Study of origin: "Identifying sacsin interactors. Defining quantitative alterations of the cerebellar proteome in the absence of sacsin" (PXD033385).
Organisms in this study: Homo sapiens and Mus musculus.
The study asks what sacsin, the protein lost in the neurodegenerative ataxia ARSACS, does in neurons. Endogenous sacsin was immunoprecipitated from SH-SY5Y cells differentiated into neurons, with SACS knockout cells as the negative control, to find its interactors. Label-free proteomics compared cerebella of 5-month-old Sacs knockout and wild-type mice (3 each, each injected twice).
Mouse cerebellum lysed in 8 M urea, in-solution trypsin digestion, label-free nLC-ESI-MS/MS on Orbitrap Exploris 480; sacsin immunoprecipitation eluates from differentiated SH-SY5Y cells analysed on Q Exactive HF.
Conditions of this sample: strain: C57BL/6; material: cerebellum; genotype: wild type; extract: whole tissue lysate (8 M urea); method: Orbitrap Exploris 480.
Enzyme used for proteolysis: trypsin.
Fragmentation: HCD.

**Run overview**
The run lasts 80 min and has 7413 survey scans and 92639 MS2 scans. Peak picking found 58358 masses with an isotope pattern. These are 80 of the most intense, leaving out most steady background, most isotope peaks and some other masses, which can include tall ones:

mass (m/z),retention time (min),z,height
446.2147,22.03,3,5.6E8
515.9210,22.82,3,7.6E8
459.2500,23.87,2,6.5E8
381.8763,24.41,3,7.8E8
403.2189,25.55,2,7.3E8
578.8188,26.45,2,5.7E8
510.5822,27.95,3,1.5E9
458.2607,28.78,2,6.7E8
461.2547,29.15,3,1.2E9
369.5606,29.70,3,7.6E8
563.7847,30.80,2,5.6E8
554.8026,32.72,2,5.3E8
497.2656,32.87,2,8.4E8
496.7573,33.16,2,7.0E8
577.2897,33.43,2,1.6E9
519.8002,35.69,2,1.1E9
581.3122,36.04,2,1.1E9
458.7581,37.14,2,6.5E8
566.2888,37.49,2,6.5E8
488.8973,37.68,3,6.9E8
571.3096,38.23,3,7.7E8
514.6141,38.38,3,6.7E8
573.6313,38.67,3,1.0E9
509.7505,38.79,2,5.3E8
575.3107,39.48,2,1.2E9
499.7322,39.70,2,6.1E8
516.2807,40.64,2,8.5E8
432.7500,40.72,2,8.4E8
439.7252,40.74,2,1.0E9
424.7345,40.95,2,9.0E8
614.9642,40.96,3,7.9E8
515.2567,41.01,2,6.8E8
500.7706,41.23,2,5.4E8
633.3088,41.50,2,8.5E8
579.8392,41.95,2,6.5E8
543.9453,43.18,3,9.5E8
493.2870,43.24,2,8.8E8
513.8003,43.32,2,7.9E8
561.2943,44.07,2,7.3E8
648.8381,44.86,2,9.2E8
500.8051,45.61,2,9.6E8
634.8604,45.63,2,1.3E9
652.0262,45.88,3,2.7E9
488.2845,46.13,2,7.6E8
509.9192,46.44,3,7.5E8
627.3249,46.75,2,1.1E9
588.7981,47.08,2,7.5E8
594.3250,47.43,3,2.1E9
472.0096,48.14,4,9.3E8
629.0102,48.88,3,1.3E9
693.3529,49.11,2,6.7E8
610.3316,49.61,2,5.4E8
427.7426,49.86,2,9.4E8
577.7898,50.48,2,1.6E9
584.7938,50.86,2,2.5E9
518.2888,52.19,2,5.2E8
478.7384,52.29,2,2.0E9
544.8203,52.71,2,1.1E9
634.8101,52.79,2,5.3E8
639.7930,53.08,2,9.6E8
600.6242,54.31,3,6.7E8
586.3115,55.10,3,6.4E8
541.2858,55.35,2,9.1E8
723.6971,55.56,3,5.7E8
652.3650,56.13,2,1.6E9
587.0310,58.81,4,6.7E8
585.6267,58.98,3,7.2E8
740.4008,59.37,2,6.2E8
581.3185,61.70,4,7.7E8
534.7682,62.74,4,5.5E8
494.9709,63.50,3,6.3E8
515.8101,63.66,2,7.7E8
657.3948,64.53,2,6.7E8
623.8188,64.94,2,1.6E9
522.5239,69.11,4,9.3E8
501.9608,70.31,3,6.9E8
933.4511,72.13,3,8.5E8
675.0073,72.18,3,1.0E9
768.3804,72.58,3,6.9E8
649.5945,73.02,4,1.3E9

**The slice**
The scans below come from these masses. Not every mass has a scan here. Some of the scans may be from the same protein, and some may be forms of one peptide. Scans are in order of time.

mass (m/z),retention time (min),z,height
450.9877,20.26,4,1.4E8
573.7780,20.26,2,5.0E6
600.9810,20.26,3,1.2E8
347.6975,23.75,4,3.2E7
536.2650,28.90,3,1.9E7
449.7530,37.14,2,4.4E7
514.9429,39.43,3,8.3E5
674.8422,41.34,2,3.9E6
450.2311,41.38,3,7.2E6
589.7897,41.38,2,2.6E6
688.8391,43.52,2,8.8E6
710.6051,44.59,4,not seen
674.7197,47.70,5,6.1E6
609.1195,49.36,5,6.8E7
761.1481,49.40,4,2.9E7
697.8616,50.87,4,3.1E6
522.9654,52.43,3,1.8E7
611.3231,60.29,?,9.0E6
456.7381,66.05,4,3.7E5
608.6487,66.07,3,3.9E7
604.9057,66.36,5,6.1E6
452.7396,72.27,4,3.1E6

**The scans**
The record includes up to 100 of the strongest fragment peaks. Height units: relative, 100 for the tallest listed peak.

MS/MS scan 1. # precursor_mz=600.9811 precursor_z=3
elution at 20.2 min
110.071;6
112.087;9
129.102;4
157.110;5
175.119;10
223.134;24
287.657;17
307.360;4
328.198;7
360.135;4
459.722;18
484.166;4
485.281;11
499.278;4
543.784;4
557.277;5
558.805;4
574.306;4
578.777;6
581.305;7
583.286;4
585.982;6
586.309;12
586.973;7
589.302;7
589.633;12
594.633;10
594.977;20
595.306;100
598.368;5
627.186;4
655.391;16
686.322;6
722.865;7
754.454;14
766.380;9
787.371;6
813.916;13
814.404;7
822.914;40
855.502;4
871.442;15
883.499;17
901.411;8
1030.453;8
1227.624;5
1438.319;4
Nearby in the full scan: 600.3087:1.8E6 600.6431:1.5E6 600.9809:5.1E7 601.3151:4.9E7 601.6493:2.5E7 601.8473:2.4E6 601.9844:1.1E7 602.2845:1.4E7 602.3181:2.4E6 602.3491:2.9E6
Candidates, best first:
1) RLSQIGVENTEENRR (0.99)
Source protein: Fructose-bisphosphate aldolase C (Aldoc, P05063)
Interpreted peaks:
  112.087 immonium R-NH3
  157.110 y1-H2O
  175.119 y1
  223.134 y3++
  287.657 y4++
  328.198 b6++
  459.722 y7++
  485.281 b4
  499.278 b9++
  557.277 y4-NH3
  574.306 y4
  594.977 prec-H2O+++
  595.306 prec-NH3+++
  598.368 b5
  655.391 b6
  686.322 y5-NH3
  722.865 y12++
  754.454 b7
  766.380 y13++
  787.371 y6-NH3
  813.916 b14++
  814.404 y14-NH3++
  822.914 y14++
  855.502 a8
  883.499 b8
  901.411 y7-NH3
  1030.453 y8-NH3
  1227.624 b11

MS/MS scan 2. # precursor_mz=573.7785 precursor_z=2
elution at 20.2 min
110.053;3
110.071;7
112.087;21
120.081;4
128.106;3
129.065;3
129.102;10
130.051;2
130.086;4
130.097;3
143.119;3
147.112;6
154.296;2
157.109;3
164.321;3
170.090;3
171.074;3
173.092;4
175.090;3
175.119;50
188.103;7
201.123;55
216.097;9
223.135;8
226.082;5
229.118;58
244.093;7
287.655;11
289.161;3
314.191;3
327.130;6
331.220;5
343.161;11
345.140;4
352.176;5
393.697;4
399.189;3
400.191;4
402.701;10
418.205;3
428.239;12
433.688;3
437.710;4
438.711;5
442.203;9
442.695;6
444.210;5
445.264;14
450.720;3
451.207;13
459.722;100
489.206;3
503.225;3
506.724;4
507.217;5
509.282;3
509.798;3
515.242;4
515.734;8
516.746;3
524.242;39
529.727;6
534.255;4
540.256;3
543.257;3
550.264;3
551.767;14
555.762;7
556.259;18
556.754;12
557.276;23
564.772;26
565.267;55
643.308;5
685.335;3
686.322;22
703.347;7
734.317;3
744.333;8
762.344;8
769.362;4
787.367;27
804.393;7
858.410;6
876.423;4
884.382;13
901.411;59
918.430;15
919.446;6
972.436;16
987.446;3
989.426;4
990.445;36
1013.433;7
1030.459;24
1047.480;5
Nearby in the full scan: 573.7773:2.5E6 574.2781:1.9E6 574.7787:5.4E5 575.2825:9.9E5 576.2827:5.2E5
Against scan 1, this peptide measures about 654.38 Da lighter. Recurring here: scan 1's y1, y4++ and y7++. Moved by the same mass: scan 1's b8 to 229.118 (b2 here).
Candidates, best first:
1) VENTEENRR (0.99)
Source protein: Fructose-bisphosphate aldolase C (Aldoc, P05063) (or a close relative)
Interpreted peaks:
  112.087 immonium R-NH3
  157.109 y1-H2O
  175.119 y1
  188.103 internal-NT-CO
  201.123 a2
  216.097 internal-NT
  226.082 internal-EN-H2O
  229.118 b2
  244.093 internal-EN
  287.655 y4++
  314.191 y2-NH3
  327.130 internal-ENT-H2O
  331.220 y2
  343.161 b3
  345.140 internal-ENT
  352.176 y5++
  393.697 y6-H2O++
  400.191 internal-ENR
  402.701 y6++
  428.239 y3-NH3
  444.210 b4
  445.264 y3
  450.720 y7-H2O++
  451.207 y7-NH3++
  459.722 y7++
  515.242 y8-H2O++
  515.734 y8-NH3++
  524.242 y8++
  557.276 y4-NH3
  564.772 prec-H2O++
  565.267 prec-NH3++
  685.335 y5-H2O
  686.322 y5-NH3
  703.347 y5
  787.367 y6-NH3
  804.393 y6
  901.411 y7-NH3
  918.430 y7
  972.436 b8
  1030.459 y8-NH3
  1047.480 y8

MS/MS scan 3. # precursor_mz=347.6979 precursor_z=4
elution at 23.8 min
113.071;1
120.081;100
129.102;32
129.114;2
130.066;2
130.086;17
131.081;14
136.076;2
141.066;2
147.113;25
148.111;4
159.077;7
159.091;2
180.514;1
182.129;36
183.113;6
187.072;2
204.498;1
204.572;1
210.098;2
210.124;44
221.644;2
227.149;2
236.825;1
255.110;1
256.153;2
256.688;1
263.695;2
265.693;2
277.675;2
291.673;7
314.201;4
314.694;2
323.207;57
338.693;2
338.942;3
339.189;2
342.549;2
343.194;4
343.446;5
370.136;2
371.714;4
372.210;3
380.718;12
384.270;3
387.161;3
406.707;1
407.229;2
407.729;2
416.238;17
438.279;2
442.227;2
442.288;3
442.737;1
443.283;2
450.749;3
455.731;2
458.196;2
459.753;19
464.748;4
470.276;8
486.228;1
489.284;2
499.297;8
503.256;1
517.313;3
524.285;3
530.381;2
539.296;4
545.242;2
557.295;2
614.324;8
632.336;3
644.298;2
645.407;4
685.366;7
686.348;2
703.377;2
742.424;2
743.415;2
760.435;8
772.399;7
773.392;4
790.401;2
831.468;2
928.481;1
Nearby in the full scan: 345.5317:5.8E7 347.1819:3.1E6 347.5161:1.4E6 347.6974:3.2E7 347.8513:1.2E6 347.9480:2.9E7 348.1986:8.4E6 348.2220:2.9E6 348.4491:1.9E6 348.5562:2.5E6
Candidates, best first:
1) QVLFS[-18.0106]ADDRVKK (0.85)
Source protein: Fructose-bisphosphate aldolase C (Aldoc, P05063)
Interpreted peaks:
  113.071 internal-S[-18.0106]A-CO
  120.081 immonium F
  129.102 y1-H2O
  129.114 immonium R
  130.086 y1-NH3
  141.066 internal-S[-18.0106]A
  147.113 y1
  159.077 internal-AD-CO
  187.072 internal-AD
  210.124 b2-H2O
  265.693 y4++
  314.201 y5-H2O++
  314.694 y5-NH3++
  323.207 y5++
  343.194 prec-H2O++++
  343.446 prec-NH3++++
  371.714 y6-H2O++
  372.210 y6-NH3++
  380.718 y6++
  384.270 internal-RVK
  387.161 internal-DDR
  407.229 y7-H2O++
  407.729 y7-NH3++
  416.238 y7++
  450.749 y8++
  470.276 b4-H2O
  499.297 internal-DRVK
  524.285 y9++
  530.381 y4
  539.296 b5-H2O
  557.295 b10++
  645.407 y5
  742.424 y6-H2O
  743.415 y6-NH3
  760.435 y6
  831.468 y7

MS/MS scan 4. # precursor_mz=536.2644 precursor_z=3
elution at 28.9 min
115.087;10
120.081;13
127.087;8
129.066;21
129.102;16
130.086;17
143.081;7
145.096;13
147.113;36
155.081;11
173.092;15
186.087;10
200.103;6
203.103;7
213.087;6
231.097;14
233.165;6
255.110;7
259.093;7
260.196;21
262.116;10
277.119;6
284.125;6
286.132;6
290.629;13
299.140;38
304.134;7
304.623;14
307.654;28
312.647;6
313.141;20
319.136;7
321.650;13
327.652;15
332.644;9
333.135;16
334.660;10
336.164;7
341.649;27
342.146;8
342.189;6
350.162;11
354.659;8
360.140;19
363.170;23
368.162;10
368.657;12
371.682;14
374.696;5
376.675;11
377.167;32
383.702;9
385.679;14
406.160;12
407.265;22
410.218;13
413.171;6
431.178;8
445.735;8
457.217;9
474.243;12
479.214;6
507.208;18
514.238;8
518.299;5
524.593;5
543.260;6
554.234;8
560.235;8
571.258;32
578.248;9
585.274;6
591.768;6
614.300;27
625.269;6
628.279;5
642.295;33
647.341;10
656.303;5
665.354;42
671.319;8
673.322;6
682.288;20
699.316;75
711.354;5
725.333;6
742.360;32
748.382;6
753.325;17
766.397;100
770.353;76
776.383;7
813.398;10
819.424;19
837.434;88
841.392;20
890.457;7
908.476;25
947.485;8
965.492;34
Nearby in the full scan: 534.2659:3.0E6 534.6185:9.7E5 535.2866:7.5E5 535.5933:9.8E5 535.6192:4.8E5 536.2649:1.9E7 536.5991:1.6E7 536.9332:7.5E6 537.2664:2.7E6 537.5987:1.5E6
Candidates, best first:
1) GQRDNAGAATEEFIK (0.99)
Source protein: Fructose-bisphosphate aldolase C (Aldoc, P05063)
Interpreted peaks:
  115.087 internal-AA-CO
  120.081 immonium F
  129.066 internal-AG
  129.102 y1-H2O
  130.086 y1-NH3
  143.081 internal-AA
  145.096 internal-AT-CO
  147.113 y1
  155.081 internal-AT-H2O
  173.092 internal-AT
  186.087 b2
  200.103 internal-AGA
  203.103 internal-TE-CO
  213.087 internal-TE-H2O
  231.097 internal-TE
  259.093 internal-EE
  260.196 y2
  277.119 internal-EF
  286.132 b5++
  312.647 b6-H2O++
  313.141 b6-NH3++
  321.650 b6++
  341.649 b7-NH3++
  342.189 b3
  350.162 b7++
  360.140 internal-TEE
  374.696 y6-H2O++
  376.675 b8-H2O++
  377.167 b8-NH3++
  383.702 y6++
  385.679 b8++
  406.160 internal-EEF
  407.265 y3
  410.218 y7-H2O++
  431.178 internal-ATEE
  445.735 y8-H2O++
  457.217 b4
  474.243 y9-H2O++
  507.208 internal-TEEF
  514.238 internal-QRDN
  518.299 y4-H2O
  543.260 a5
  554.234 b5-NH3
  571.258 b5
  614.300 a6
  625.269 b6-NH3
  642.295 b6
  647.341 y5-H2O
  665.354 y5
  671.319 a7
  682.288 b7-NH3
  699.316 b7
  711.354 y13++
  742.360 a8
  748.382 y6-H2O
  753.325 b8-NH3
  766.397 y6
  770.353 b8
  813.398 a9
  819.424 y7-H2O
  837.434 y7
  841.392 b9
  890.457 y8-H2O
  908.476 y8
  947.485 y9-H2O
  965.492 y9

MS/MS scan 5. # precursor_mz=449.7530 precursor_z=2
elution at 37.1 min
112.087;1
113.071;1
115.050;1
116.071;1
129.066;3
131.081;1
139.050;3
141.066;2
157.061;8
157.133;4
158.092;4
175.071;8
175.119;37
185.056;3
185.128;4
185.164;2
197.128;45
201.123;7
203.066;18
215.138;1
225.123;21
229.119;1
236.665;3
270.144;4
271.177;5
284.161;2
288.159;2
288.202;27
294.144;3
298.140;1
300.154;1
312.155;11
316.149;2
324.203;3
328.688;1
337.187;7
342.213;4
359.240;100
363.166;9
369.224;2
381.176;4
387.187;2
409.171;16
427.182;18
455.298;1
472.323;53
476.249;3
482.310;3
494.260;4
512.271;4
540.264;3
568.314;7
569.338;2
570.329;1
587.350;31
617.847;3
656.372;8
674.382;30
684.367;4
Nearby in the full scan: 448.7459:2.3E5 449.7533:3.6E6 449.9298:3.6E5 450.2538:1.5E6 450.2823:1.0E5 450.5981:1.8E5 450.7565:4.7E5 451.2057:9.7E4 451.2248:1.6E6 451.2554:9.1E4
Candidates, best first:
1) E[-18.0106]LSDIALR (0.80)
Source protein: Fructose-bisphosphate aldolase C (Aldoc, P05063), if the peptide is right
Interpreted peaks:
  112.087 immonium R-NH3
  157.133 internal-IA-CO
  158.092 y1-NH3
  175.071 internal-SD-CO
  175.119 y1
  185.056 internal-SD-H2O
  185.128 internal-IA
  197.128 a2
  201.123 internal-LS
  203.066 internal-SD
  225.123 b2
  229.119 internal-DI
  236.665 y4++
  271.177 y2-NH3
  284.161 a3
  288.202 y2
  294.144 b3-H2O
  298.140 internal-LSD-H2O
  300.154 internal-DIA
  312.155 b3
  316.149 internal-LSD
  328.688 y6-H2O++
  342.213 y3-NH3
  359.240 y3
  387.187 internal-SDIA
  409.171 b4-H2O
  427.182 b4
  455.298 y4-NH3
  472.323 y4
  512.271 a5
  540.264 b5
  569.338 y5-H2O
  570.329 y5-NH3
  587.350 y5
  656.372 y6-H2O
  674.382 y6

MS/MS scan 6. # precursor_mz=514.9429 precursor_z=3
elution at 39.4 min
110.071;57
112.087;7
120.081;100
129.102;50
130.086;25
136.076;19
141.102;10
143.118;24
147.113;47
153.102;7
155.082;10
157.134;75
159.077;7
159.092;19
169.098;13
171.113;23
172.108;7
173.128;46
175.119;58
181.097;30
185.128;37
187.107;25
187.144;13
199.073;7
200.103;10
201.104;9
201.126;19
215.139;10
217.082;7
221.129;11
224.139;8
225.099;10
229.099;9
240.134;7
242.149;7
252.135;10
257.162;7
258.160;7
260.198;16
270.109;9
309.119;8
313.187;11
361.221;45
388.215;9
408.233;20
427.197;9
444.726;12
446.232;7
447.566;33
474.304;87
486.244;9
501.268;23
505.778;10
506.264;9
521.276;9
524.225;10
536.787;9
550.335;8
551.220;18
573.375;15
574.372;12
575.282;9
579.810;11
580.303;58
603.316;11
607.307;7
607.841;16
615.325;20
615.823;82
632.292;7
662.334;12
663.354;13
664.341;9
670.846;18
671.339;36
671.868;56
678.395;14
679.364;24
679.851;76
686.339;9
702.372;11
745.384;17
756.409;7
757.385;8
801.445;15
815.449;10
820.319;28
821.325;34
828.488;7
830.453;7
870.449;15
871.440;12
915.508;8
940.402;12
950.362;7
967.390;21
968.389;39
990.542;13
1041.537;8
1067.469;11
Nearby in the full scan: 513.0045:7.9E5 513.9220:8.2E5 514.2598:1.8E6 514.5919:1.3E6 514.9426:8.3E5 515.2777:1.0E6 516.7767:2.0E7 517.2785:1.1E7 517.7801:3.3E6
Candidates, best first:
1) ALQASALNAWRGQ[+0.9840]R (0.65)
2) ALQASALN[+0.9840]AWRGQR (0.30)
These differ only in where the modification sits.
Source protein: Fructose-bisphosphate aldolase C (Aldoc, P05063)
Interpreted peaks, taking the likeliest candidate:
  112.087 immonium R-NH3
  157.134 a2
  159.092 immonium W
  175.119 y1
  181.097 y3++
  185.128 b2
  313.187 b3
  444.726 y7++
  501.268 y8++
  536.787 y9++
  580.303 y10++
  607.307 y11-NH3++
  615.823 y11++
  670.846 y12-H2O++
  671.339 y12-NH3++
  679.851 y12++
  686.339 y5-NH3

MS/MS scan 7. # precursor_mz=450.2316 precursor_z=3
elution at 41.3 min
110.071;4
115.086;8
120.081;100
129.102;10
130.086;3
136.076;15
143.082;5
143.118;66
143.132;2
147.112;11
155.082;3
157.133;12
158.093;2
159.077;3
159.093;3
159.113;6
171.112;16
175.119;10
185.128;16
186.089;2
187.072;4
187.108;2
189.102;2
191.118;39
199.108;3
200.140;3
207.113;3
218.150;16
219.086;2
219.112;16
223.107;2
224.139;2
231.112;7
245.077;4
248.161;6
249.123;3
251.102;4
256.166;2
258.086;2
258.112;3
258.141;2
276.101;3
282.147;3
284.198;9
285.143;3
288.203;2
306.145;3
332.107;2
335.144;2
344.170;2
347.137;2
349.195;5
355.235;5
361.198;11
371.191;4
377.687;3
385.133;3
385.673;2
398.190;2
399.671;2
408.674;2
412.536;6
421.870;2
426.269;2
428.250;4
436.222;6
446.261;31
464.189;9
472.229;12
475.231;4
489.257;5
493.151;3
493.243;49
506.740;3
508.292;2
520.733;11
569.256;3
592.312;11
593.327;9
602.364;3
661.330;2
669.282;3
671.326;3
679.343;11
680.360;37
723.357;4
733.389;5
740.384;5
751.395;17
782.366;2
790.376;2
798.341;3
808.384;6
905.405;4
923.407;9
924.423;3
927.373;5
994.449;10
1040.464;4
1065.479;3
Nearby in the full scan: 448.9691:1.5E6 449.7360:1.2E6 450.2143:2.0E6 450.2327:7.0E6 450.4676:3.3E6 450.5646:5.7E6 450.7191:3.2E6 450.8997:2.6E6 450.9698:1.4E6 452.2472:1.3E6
Candidates, best first:
1) GILAADESVGSMAK (0.99)
Source protein: Fructose-bisphosphate aldolase C (Aldoc, P05063)
Interpreted peaks:
  129.102 y1-H2O
  130.086 y1-NH3
  143.118 a2
  147.112 y1
  171.112 b2
  200.140 y2-H2O
  218.150 y2
  256.166 internal-LAA
  276.101 internal-GSM
  284.198 b3
  332.107 internal-DES
  347.137 internal-GSMA
  355.235 b4
  371.191 internal-LAAD
  426.269 b5
  436.222 y4
  475.231 y5-H2O
  493.243 y5
  592.312 y6
  661.330 y7-H2O
  679.343 y7
  790.376 y8-H2O
  808.384 y8
  905.405 y9-H2O
  923.407 y9
  994.449 y10
  1065.479 y11

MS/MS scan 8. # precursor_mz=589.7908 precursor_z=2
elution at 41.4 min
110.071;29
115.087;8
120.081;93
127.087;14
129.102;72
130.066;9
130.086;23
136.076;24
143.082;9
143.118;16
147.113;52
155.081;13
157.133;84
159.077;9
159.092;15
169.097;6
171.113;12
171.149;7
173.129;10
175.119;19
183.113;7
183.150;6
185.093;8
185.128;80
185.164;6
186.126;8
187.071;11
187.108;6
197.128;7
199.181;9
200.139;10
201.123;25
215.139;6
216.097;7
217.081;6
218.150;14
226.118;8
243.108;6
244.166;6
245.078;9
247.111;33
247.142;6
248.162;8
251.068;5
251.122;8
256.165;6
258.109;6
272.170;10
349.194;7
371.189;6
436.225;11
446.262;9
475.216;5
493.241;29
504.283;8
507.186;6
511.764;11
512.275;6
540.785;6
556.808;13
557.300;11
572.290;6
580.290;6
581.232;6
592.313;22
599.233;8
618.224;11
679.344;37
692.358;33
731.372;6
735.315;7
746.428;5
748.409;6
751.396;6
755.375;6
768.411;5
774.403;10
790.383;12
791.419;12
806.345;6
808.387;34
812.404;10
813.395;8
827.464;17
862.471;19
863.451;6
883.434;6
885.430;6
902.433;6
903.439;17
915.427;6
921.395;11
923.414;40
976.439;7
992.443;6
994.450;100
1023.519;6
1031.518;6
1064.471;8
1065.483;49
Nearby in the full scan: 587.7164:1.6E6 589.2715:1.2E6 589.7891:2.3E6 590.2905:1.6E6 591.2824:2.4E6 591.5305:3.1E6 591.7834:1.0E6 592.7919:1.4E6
Relative to scan 7, this peptide measures about 170.11 Da lighter. The two peak together, so the shorter may have broken off the longer in the ion source. Recurring here: scan 7's y4, y5, y6, y7, y8, y9, y10 and y11. Moved by the same mass: scan 7's b4 to 185.128 (b2 here), b5 to 256.165 (b3 here).
Candidates, best first:
1) LAADESVGSMAK (0.99)
Source protein: Fructose-bisphosphate aldolase C (Aldoc, P05063)
Interpreted peaks:
  115.087 internal-AA-CO
  129.102 y1-H2O
  130.086 y1-NH3
  143.082 internal-AA
  147.113 y1
  157.133 a2
  159.077 internal-AD-CO
  169.097 internal-SV-H2O
  185.128 b2
  187.071 internal-AD
  187.108 internal-SV
  200.139 y2-H2O
  201.123 y2-NH3
  217.081 internal-ES
  218.150 y2
  245.078 internal-DE
  256.165 b3
  258.109 internal-AAD
  349.194 y3
  371.189 b4
  436.225 y4
  493.241 y5
  592.313 y6
  679.344 y7
  790.383 y8-H2O
  808.387 y8
  923.414 y9
  976.439 y10-H2O
  994.450 y10
  1065.483 y11

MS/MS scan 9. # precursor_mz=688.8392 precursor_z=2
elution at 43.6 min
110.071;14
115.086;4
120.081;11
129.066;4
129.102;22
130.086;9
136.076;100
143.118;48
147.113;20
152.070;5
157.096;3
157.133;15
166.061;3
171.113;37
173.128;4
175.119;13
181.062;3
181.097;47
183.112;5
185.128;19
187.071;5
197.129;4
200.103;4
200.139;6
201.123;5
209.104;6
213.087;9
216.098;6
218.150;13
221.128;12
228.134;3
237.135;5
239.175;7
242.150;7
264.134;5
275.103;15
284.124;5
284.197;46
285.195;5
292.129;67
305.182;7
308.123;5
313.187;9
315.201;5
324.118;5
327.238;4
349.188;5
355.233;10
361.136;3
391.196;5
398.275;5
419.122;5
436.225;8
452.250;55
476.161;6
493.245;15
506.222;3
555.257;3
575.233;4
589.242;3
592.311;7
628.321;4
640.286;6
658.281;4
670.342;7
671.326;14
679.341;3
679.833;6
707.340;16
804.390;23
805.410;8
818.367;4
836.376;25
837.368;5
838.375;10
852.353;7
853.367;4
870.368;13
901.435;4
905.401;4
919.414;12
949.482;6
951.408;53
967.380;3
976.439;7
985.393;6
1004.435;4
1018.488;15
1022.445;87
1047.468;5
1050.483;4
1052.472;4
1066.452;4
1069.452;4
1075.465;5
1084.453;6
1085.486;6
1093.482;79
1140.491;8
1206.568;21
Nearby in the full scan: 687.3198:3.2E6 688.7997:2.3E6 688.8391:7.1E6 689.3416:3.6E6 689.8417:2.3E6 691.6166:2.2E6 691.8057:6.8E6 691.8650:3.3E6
Against scan 7, the neutral mass is about 27.99 Da heavier. Recurring here: scan 7's b2, b3, b4, y1, y2, y4, y5 and y6. Moved by the same mass: that scan's y7 to 707.340, y8 to 836.376, y9 to 951.408, y10 to 1022.445, y11 to 1093.482.
Candidates, best first:
1) GILAADES[+27.9949]VGSMAK (0.90)
Source protein: Fructose-bisphosphate aldolase C (Aldoc, P05063)
Interpreted peaks:
  129.102 y1-H2O
  130.086 y1-NH3
  143.118 a2
  147.113 y1
  157.096 internal-VG
  157.133 internal-LA-CO
  171.113 b2
  185.128 internal-LA
  187.071 internal-AD
  200.139 y2-H2O
  201.123 y2-NH3
  218.150 y2
  284.197 b3
  327.238 a4
  349.188 y3
  355.233 b4
  436.225 y4
  493.245 y5
  592.311 y6
  670.342 b7
  679.833 prec-H2O++
  707.340 y7
  818.367 y8-H2O
  836.376 y8
  951.408 y9
  1004.435 y10-H2O
  1022.445 y10
  1075.465 y11-H2O
  1093.482 y11
  1206.568 y12

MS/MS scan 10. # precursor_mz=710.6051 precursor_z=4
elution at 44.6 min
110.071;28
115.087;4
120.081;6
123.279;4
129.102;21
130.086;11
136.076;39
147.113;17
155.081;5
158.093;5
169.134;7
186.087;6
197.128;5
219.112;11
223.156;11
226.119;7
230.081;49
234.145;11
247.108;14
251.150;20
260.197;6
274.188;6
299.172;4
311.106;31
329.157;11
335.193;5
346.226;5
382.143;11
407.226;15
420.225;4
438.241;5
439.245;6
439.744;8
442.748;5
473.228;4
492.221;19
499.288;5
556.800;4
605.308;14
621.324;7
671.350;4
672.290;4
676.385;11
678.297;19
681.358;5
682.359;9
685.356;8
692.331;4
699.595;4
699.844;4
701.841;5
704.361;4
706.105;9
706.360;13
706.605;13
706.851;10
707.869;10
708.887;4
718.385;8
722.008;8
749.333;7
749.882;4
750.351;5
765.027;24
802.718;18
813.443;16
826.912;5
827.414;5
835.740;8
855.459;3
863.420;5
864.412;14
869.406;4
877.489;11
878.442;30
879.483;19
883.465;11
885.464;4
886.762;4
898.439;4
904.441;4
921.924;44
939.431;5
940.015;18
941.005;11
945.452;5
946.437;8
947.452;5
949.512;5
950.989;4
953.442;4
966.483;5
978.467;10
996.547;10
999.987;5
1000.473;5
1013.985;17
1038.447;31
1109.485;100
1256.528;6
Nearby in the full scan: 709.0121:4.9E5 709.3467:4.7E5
Candidates, best first:
1) RLQEANMRLEQENDDLAHELVTSK (0.99)
Source protein: Rab GTPase-activating protein 1 (Rabgap1, A2AWA9)
Interpreted peaks:
  110.071 immonium H
  129.102 y1-H2O
  130.086 y1-NH3
  147.113 y1
  234.145 y2
  335.193 y3
  407.226 y7++
  442.748 y8++
  473.228 internal-ANMR
  499.288 y9++
  556.800 b9++
  605.308 y11-H2O++
  621.324 b10++
  676.385 y6
  685.356 b11++
  706.105 prec-H2O++++
  706.360 prec-NH3++++
  706.605 prec-NH3++++ isotope
  706.851 prec-NH3++++ 2nd isotope
  722.008 b18+++
  749.882 b12++
  765.027 b19+++
  802.718 b20+++
  813.443 y7
  835.740 b21+++
  864.412 b14++
  898.439 b23+++
  921.924 b15++
  978.467 b16++
  1013.985 b17++

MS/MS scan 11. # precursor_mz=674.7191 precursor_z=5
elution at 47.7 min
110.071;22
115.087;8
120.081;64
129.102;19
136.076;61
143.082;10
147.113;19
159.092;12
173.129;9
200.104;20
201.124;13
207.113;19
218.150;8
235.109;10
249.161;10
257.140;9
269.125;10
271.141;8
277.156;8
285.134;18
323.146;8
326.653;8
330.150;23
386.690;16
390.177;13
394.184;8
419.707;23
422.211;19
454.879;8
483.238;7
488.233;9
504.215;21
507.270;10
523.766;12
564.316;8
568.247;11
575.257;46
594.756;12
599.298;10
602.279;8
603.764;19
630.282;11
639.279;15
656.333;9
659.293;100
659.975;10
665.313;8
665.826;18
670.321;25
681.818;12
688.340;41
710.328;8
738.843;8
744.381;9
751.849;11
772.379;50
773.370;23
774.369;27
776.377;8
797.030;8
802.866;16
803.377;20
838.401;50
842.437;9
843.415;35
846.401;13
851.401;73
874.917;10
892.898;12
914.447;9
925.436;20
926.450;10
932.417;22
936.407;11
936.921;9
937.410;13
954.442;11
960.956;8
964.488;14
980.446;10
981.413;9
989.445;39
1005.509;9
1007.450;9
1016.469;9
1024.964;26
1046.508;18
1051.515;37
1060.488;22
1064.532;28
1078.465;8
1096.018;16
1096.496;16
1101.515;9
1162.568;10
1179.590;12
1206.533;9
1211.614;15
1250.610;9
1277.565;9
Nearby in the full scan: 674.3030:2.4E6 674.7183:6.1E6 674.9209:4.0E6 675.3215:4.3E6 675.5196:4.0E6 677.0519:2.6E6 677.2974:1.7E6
Candidates, best first:
1) RAEMNGLAAQGRYEGSGDGGAAAQSLYIANHAY (0.99)
Source protein: Fructose-bisphosphate aldolase C (Aldoc, P05063)
Interpreted peaks:
  110.071 immonium H
  115.087 internal-AA-CO
  136.076 immonium Y
  143.082 internal-AA
  173.129 internal-SL-CO
  200.104 internal-AQ
  201.124 internal-SL
  235.109 y2-H2O
  249.161 internal-LY-CO
  271.141 internal-AAQ
  277.156 internal-LY
  323.146 internal-ANH
  330.150 b6++
  386.690 b7++
  390.177 y3
  394.184 internal-ANHA
  422.211 b8++
  488.233 b4
  504.215 y4
  575.257 y5
  602.279 b5
  659.293 b6
  659.975 b20+++
  688.340 y6
  744.381 a7
  772.379 b7
  774.369 b14++
  802.866 y16-NH3++
  843.415 b8
  846.401 b16++
  851.401 y7
  874.917 b17++
  914.447 b9
  932.417 b18++
  964.488 y8
  980.446 b20-H2O++
  989.445 b20++
  1016.469 b21-NH3++
  1024.964 b21++
  1051.515 y9
  1060.488 b22++
  1096.018 b23++
  1162.568 y10-NH3
  1179.590 y10
  1250.610 y11

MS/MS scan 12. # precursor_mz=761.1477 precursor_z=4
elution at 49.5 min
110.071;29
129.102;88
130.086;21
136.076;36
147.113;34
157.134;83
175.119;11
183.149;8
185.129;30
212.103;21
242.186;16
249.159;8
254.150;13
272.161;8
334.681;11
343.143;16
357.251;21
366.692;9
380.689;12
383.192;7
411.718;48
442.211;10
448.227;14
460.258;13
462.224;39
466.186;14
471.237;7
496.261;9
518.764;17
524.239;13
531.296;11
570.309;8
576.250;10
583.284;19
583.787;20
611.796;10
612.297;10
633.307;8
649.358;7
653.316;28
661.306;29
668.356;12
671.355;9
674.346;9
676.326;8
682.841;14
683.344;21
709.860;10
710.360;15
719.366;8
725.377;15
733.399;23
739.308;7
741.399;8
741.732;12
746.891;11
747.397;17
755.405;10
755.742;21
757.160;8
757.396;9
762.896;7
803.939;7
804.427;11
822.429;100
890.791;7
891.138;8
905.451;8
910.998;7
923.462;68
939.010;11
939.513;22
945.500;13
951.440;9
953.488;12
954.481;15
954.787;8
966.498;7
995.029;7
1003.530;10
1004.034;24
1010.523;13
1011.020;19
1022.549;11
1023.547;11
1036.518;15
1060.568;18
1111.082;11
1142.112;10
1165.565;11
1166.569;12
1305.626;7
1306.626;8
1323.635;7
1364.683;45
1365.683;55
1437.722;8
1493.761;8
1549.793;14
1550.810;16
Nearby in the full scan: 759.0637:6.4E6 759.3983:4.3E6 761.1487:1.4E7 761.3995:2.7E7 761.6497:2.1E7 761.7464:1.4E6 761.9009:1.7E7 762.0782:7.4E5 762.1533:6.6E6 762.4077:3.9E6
Candidates, best first:
1) ALSDHHVYLEGTLLKPNMVTPGHACPIK (0.99)
Source protein: Fructose-bisphosphate aldolase C (Aldoc, P05063)
Interpreted peaks:
  110.071 immonium H
  129.102 y1-H2O
  130.086 y1-NH3
  136.076 immonium Y
  147.113 y1
  157.134 a2
  185.129 b2
  212.103 internal-PN
  242.186 y2-H2O
  254.150 b3-H2O
  272.161 b3
  334.681 y6++
  343.143 internal-PNM
  357.251 y3
  380.689 b7++
  411.718 y8++
  442.211 internal-PNMV
  460.258 y4
  462.224 b8++
  466.186 internal-PGHAC
  471.237 internal-KPNM
  518.764 b9++
  524.239 b5
  531.296 y5
  583.284 b10++
  583.787 b10++ isotope
  611.796 b11++
  612.297 b11++ isotope
  633.307 a6
  653.316 b12-H2O++
  661.306 b6
  668.356 y6
  682.841 y13++
  683.344 y13++ isotope
  709.860 b13-H2O++
  710.360 b13-H2O++ isotope
  725.377 y7
  746.891 y14++
  747.397 y14++ isotope
  822.429 y8
  939.010 y18++
  939.513 y18++ isotope
  995.029 y19-NH3++
  1003.530 y19++
  1004.034 y19++ isotope
  1010.523 b18++
  1011.020 b18++ isotope
  1022.549 y10
  1023.547 y10 isotope
  1036.518 b9
  1165.565 b10
  1166.569 b10 isotope
  1305.626 b12-H2O
  1306.626 b12-H2O isotope
  1323.635 b12
  1364.683 y13
  1365.683 y13 isotope
  1549.793 b14
  1550.810 b14 isotope

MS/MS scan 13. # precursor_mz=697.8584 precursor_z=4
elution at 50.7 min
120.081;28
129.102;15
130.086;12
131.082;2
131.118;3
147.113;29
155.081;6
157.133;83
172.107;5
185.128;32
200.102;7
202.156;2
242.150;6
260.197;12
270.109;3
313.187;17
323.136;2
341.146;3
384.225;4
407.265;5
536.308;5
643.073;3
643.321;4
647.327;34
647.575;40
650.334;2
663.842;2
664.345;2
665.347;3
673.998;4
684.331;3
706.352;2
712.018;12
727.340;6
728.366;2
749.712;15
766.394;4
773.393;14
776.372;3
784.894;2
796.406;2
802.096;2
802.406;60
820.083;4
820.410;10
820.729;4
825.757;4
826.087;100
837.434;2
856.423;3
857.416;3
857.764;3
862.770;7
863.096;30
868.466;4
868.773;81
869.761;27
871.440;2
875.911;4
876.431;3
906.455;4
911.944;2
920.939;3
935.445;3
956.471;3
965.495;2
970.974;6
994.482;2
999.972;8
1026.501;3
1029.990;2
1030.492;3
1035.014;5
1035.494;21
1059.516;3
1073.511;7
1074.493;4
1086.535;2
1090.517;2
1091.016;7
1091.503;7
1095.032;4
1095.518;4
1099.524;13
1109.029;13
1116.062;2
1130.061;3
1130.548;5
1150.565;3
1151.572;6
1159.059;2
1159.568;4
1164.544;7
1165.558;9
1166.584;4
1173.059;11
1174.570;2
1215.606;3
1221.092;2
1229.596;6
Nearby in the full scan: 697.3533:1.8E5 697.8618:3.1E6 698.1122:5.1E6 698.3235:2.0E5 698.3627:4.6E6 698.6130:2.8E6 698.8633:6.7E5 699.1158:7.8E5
Against scan 4, this peptide measures about 1181.63 Da heavier. The peaks in common include that scan's y1, y2, y3, y5, y6, y7 and y9.
Candidates, best first:
1) ALQASALNAWRGQRDNAGAATEEFIK (0.99)
Source protein: Fructose-bisphosphate aldolase C (Aldoc, P05063)
Interpreted peaks:
  120.081 immonium F
  129.102 y1-H2O
  130.086 y1-NH3
  147.113 y1
  157.133 a2
  172.107 internal-QA-CO
  185.128 b2
  200.102 internal-QA
  242.150 internal-LQ
  260.197 y2
  313.187 b3
  384.225 b4
  407.265 y3
  536.308 y4
  650.334 y17+++
  665.347 y5
  673.998 y18+++
  712.018 y19+++
  749.712 y20+++
  766.394 y6
  773.393 y21+++
  802.406 y22+++
  820.410 y7-NH3
  826.087 y23+++
  837.434 y7
  868.773 y24+++
  906.455 y25+++
  965.495 y9
  1150.565 y11
  1159.568 y21++
  1229.596 y23-H2O++

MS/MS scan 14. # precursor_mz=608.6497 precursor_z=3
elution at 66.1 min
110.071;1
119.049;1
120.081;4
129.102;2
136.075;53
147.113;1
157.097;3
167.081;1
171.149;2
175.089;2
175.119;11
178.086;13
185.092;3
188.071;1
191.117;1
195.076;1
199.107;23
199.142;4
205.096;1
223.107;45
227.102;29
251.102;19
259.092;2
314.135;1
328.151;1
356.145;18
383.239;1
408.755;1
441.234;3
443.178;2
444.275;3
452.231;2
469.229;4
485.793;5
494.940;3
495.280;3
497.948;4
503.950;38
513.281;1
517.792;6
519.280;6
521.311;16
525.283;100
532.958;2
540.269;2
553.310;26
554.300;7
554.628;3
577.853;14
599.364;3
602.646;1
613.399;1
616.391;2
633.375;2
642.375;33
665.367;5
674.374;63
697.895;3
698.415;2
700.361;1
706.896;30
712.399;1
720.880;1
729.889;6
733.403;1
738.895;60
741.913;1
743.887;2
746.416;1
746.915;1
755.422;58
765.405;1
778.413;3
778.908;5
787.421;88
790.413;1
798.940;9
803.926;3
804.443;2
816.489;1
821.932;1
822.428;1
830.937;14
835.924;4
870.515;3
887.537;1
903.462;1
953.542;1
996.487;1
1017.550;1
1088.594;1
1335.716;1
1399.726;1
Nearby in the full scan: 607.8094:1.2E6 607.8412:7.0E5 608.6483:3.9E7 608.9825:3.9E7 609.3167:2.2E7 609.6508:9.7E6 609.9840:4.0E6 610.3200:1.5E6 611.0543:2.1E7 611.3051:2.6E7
Candidates, best first:
1) YSPEEIAM[+15.9949]ATVTALRR (0.99)
Source protein: Fructose-bisphosphate aldolase C (Aldoc, P05063)
Interpreted peaks:
  136.075 immonium Y
  157.097 internal-SP-CO
  167.081 internal-SP-H2O
  175.119 y1
  185.092 internal-SP
  199.107 internal-PE-CO
  223.107 a2
  227.102 internal-PE
  251.102 b2
  259.092 internal-EE
  314.135 internal-SPE
  356.145 internal-PEE
  408.755 y7++
  443.178 internal-SPEE
  444.275 y8++
  469.229 internal-PEEI
  485.793 y9-CH4SO++
  517.792 y9++
  521.311 y10-CH4SO++
  525.283 y14+++
  540.269 internal-PEEIA
  553.310 y10++
  599.364 y5-NH3
  602.646 prec-H2O+++
  616.391 y5
  642.375 y12-CH4SO++
  665.367 y12-H2O++
  674.374 y12++
  706.896 y13-CH4SO++
  729.889 y13-H2O++
  738.895 y13++
  755.422 y14-CH4SO++
  778.413 y14-H2O++
  778.908 y14-NH3++
  787.421 y14++
  798.940 y15-CH4SO++
  821.932 y15-H2O++
  822.428 y15-NH3++
  830.937 y15++
  870.515 y8-NH3
  887.537 y8
  1017.550 y9-NH3
  1088.594 y10-NH3

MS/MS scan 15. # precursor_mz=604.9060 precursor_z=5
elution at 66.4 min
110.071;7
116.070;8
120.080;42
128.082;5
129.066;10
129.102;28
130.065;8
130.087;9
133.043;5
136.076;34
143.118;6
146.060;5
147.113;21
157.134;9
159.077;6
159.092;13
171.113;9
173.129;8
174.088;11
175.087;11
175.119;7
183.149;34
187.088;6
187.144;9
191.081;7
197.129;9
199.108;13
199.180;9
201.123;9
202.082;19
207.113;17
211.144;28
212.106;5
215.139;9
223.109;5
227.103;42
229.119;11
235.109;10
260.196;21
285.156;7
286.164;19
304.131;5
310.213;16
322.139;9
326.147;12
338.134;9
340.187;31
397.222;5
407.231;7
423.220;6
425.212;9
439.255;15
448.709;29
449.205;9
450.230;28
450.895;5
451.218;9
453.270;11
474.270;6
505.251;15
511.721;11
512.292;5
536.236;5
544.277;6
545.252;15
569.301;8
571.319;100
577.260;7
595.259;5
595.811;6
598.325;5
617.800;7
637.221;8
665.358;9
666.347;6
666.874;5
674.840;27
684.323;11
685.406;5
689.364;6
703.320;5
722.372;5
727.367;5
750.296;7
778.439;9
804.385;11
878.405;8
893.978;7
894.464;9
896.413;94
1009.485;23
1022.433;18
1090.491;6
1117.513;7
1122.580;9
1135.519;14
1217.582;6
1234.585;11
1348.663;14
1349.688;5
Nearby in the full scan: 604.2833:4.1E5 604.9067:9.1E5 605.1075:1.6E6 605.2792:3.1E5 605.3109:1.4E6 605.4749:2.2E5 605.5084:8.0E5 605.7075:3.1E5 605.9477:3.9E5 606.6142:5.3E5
Candidates, best first:
1) YASIC[+57.0215]QQNGIVPIVEPEILPDGDHDLK (0.99)
Source protein: Fructose-bisphosphate aldolase C (Aldoc, P05063) (or a close relative)
Interpreted peaks:
  110.071 immonium H
  129.102 y1-H2O
  130.087 y1-NH3
  133.043 immonium C(cam)
  136.076 immonium Y
  147.113 y1
  207.113 a2
  235.109 b2
  260.196 y2
  285.156 internal-NGI
  304.131 b3-H2O
  310.213 internal-IVP
  322.139 b3
  340.187 internal-PEI
  439.255 internal-PIVE
  448.709 y8++
  450.230 y12+++
  453.270 internal-PEIL
  505.251 y9++
  595.259 b5
  617.800 y11-NH3++
  637.221 internal-PDGDHD
  674.840 y12++
  684.323 y6
  878.405 y8-H2O
  896.413 y8
  1009.485 y9
  1022.433 b9
  1117.513 b10-H2O
  1122.580 y10
  1135.519 b10
  1234.585 b11
  1348.663 y12

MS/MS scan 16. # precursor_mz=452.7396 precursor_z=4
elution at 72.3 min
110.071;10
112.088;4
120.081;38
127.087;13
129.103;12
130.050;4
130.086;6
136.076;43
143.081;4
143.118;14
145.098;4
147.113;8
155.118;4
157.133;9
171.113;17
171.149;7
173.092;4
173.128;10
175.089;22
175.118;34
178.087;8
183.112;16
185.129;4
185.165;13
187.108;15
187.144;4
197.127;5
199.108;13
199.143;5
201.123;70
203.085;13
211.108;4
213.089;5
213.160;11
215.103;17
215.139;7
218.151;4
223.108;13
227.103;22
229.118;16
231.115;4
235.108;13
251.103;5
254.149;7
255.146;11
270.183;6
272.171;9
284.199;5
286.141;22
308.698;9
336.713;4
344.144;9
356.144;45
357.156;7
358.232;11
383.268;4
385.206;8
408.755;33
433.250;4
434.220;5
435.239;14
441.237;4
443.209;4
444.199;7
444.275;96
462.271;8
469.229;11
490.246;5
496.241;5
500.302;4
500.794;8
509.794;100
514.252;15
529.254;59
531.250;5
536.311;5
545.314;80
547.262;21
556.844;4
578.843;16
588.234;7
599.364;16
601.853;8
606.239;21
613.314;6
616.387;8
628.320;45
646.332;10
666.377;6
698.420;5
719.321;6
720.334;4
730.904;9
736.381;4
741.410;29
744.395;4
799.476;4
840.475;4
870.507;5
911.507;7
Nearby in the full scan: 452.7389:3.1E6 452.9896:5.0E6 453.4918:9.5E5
Relative to scan 14, this peptide measures about 16.00 Da lighter. Recurring here: that scan's b2, y1, y5, y7++ and y8++. Shifted by that mass, divided by the ion's charge: scan 14's y9++ to 509.794, y10++ to 545.314, y12++ to 666.377, y13++ to 730.904.
Candidates, best first:
1) YSPEEIAMATVTALRR (0.99)
Source protein: Fructose-bisphosphate aldolase C (Aldoc, P05063)
Interpreted peaks:
  112.088 immonium R-NH3
  136.076 immonium Y
  175.118 y1
  223.108 a2
  251.103 b2
  308.698 y5++
  356.144 internal-PEE
  358.232 y6++
  408.755 y7++
  444.275 y8++
  469.229 internal-PEEI
  500.794 y9-H2O++
  509.794 y9++
  536.311 y10-H2O++
  545.314 y10++
  588.234 b5-H2O
  599.364 y5-NH3
  601.853 y11++
  606.239 b5
  616.387 y5
  666.377 y12++
  719.321 b6
  730.904 y13++
  799.476 y7-NH3
  870.507 y8-NH3

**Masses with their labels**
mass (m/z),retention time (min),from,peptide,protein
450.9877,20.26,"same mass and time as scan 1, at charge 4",RLSQIGVENTEENRR,Aldoc
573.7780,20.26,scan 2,VENTEENRR,Aldoc (or a close relative)
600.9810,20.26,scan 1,RLSQIGVENTEENRR,Aldoc
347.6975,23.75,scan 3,QVLFS[-18.0106]ADDRVKK,Aldoc
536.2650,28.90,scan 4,GQRDNAGAATEEFIK,Aldoc
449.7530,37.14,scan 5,E[-18.0106]LSDIALR (uncertain),"Aldoc, if the peptide is right"
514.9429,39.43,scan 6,ALQASALNAWRGQ[+0.9840]R (site uncertain),Aldoc
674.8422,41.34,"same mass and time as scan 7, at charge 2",GILAADESVGSMAK,Aldoc
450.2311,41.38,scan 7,GILAADESVGSMAK,Aldoc
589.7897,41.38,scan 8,LAADESVGSMAK,Aldoc
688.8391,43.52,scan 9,GILAADES[+27.9949]VGSMAK,Aldoc
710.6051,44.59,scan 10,RLQEANMRLEQENDDLAHELVTSK,Rabgap1
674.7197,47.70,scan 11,RAEMNGLAAQGRYEGSGDGGAAAQSLYIANHAY,Aldoc
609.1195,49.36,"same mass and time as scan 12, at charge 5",ALSDHHVYLEGTLLKPNMVTPGHACPIK,Aldoc
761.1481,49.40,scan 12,ALSDHHVYLEGTLLKPNMVTPGHACPIK,Aldoc
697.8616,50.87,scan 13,ALQASALNAWRGQRDNAGAATEEFIK,Aldoc
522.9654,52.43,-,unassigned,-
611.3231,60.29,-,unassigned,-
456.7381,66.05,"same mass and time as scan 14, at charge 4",YSPEEIAM[+15.9949]ATVTALRR,Aldoc
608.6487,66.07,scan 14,YSPEEIAM[+15.9949]ATVTALRR,Aldoc
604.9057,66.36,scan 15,YASIC[+57.0215]QQNGIVPIVEPEILPDGDHDLK,Aldoc (or a close relative)
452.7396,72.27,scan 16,YSPEEIAMATVTALRR,Aldoc

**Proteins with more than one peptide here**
- Scans 1, 2, 3, 4, 6, 7, 8, 9, 11, 12, 13, 14, 15 and 16: 12 peptides of Fructose-bisphosphate aldolase C (Aldoc, P05063). These scans cover residues 29-57, 61-72, 174-200, 216-259 and 305-363 of its 363 residues. 2 of the peptides could also come from a close relative. Scan 5 may belong here too.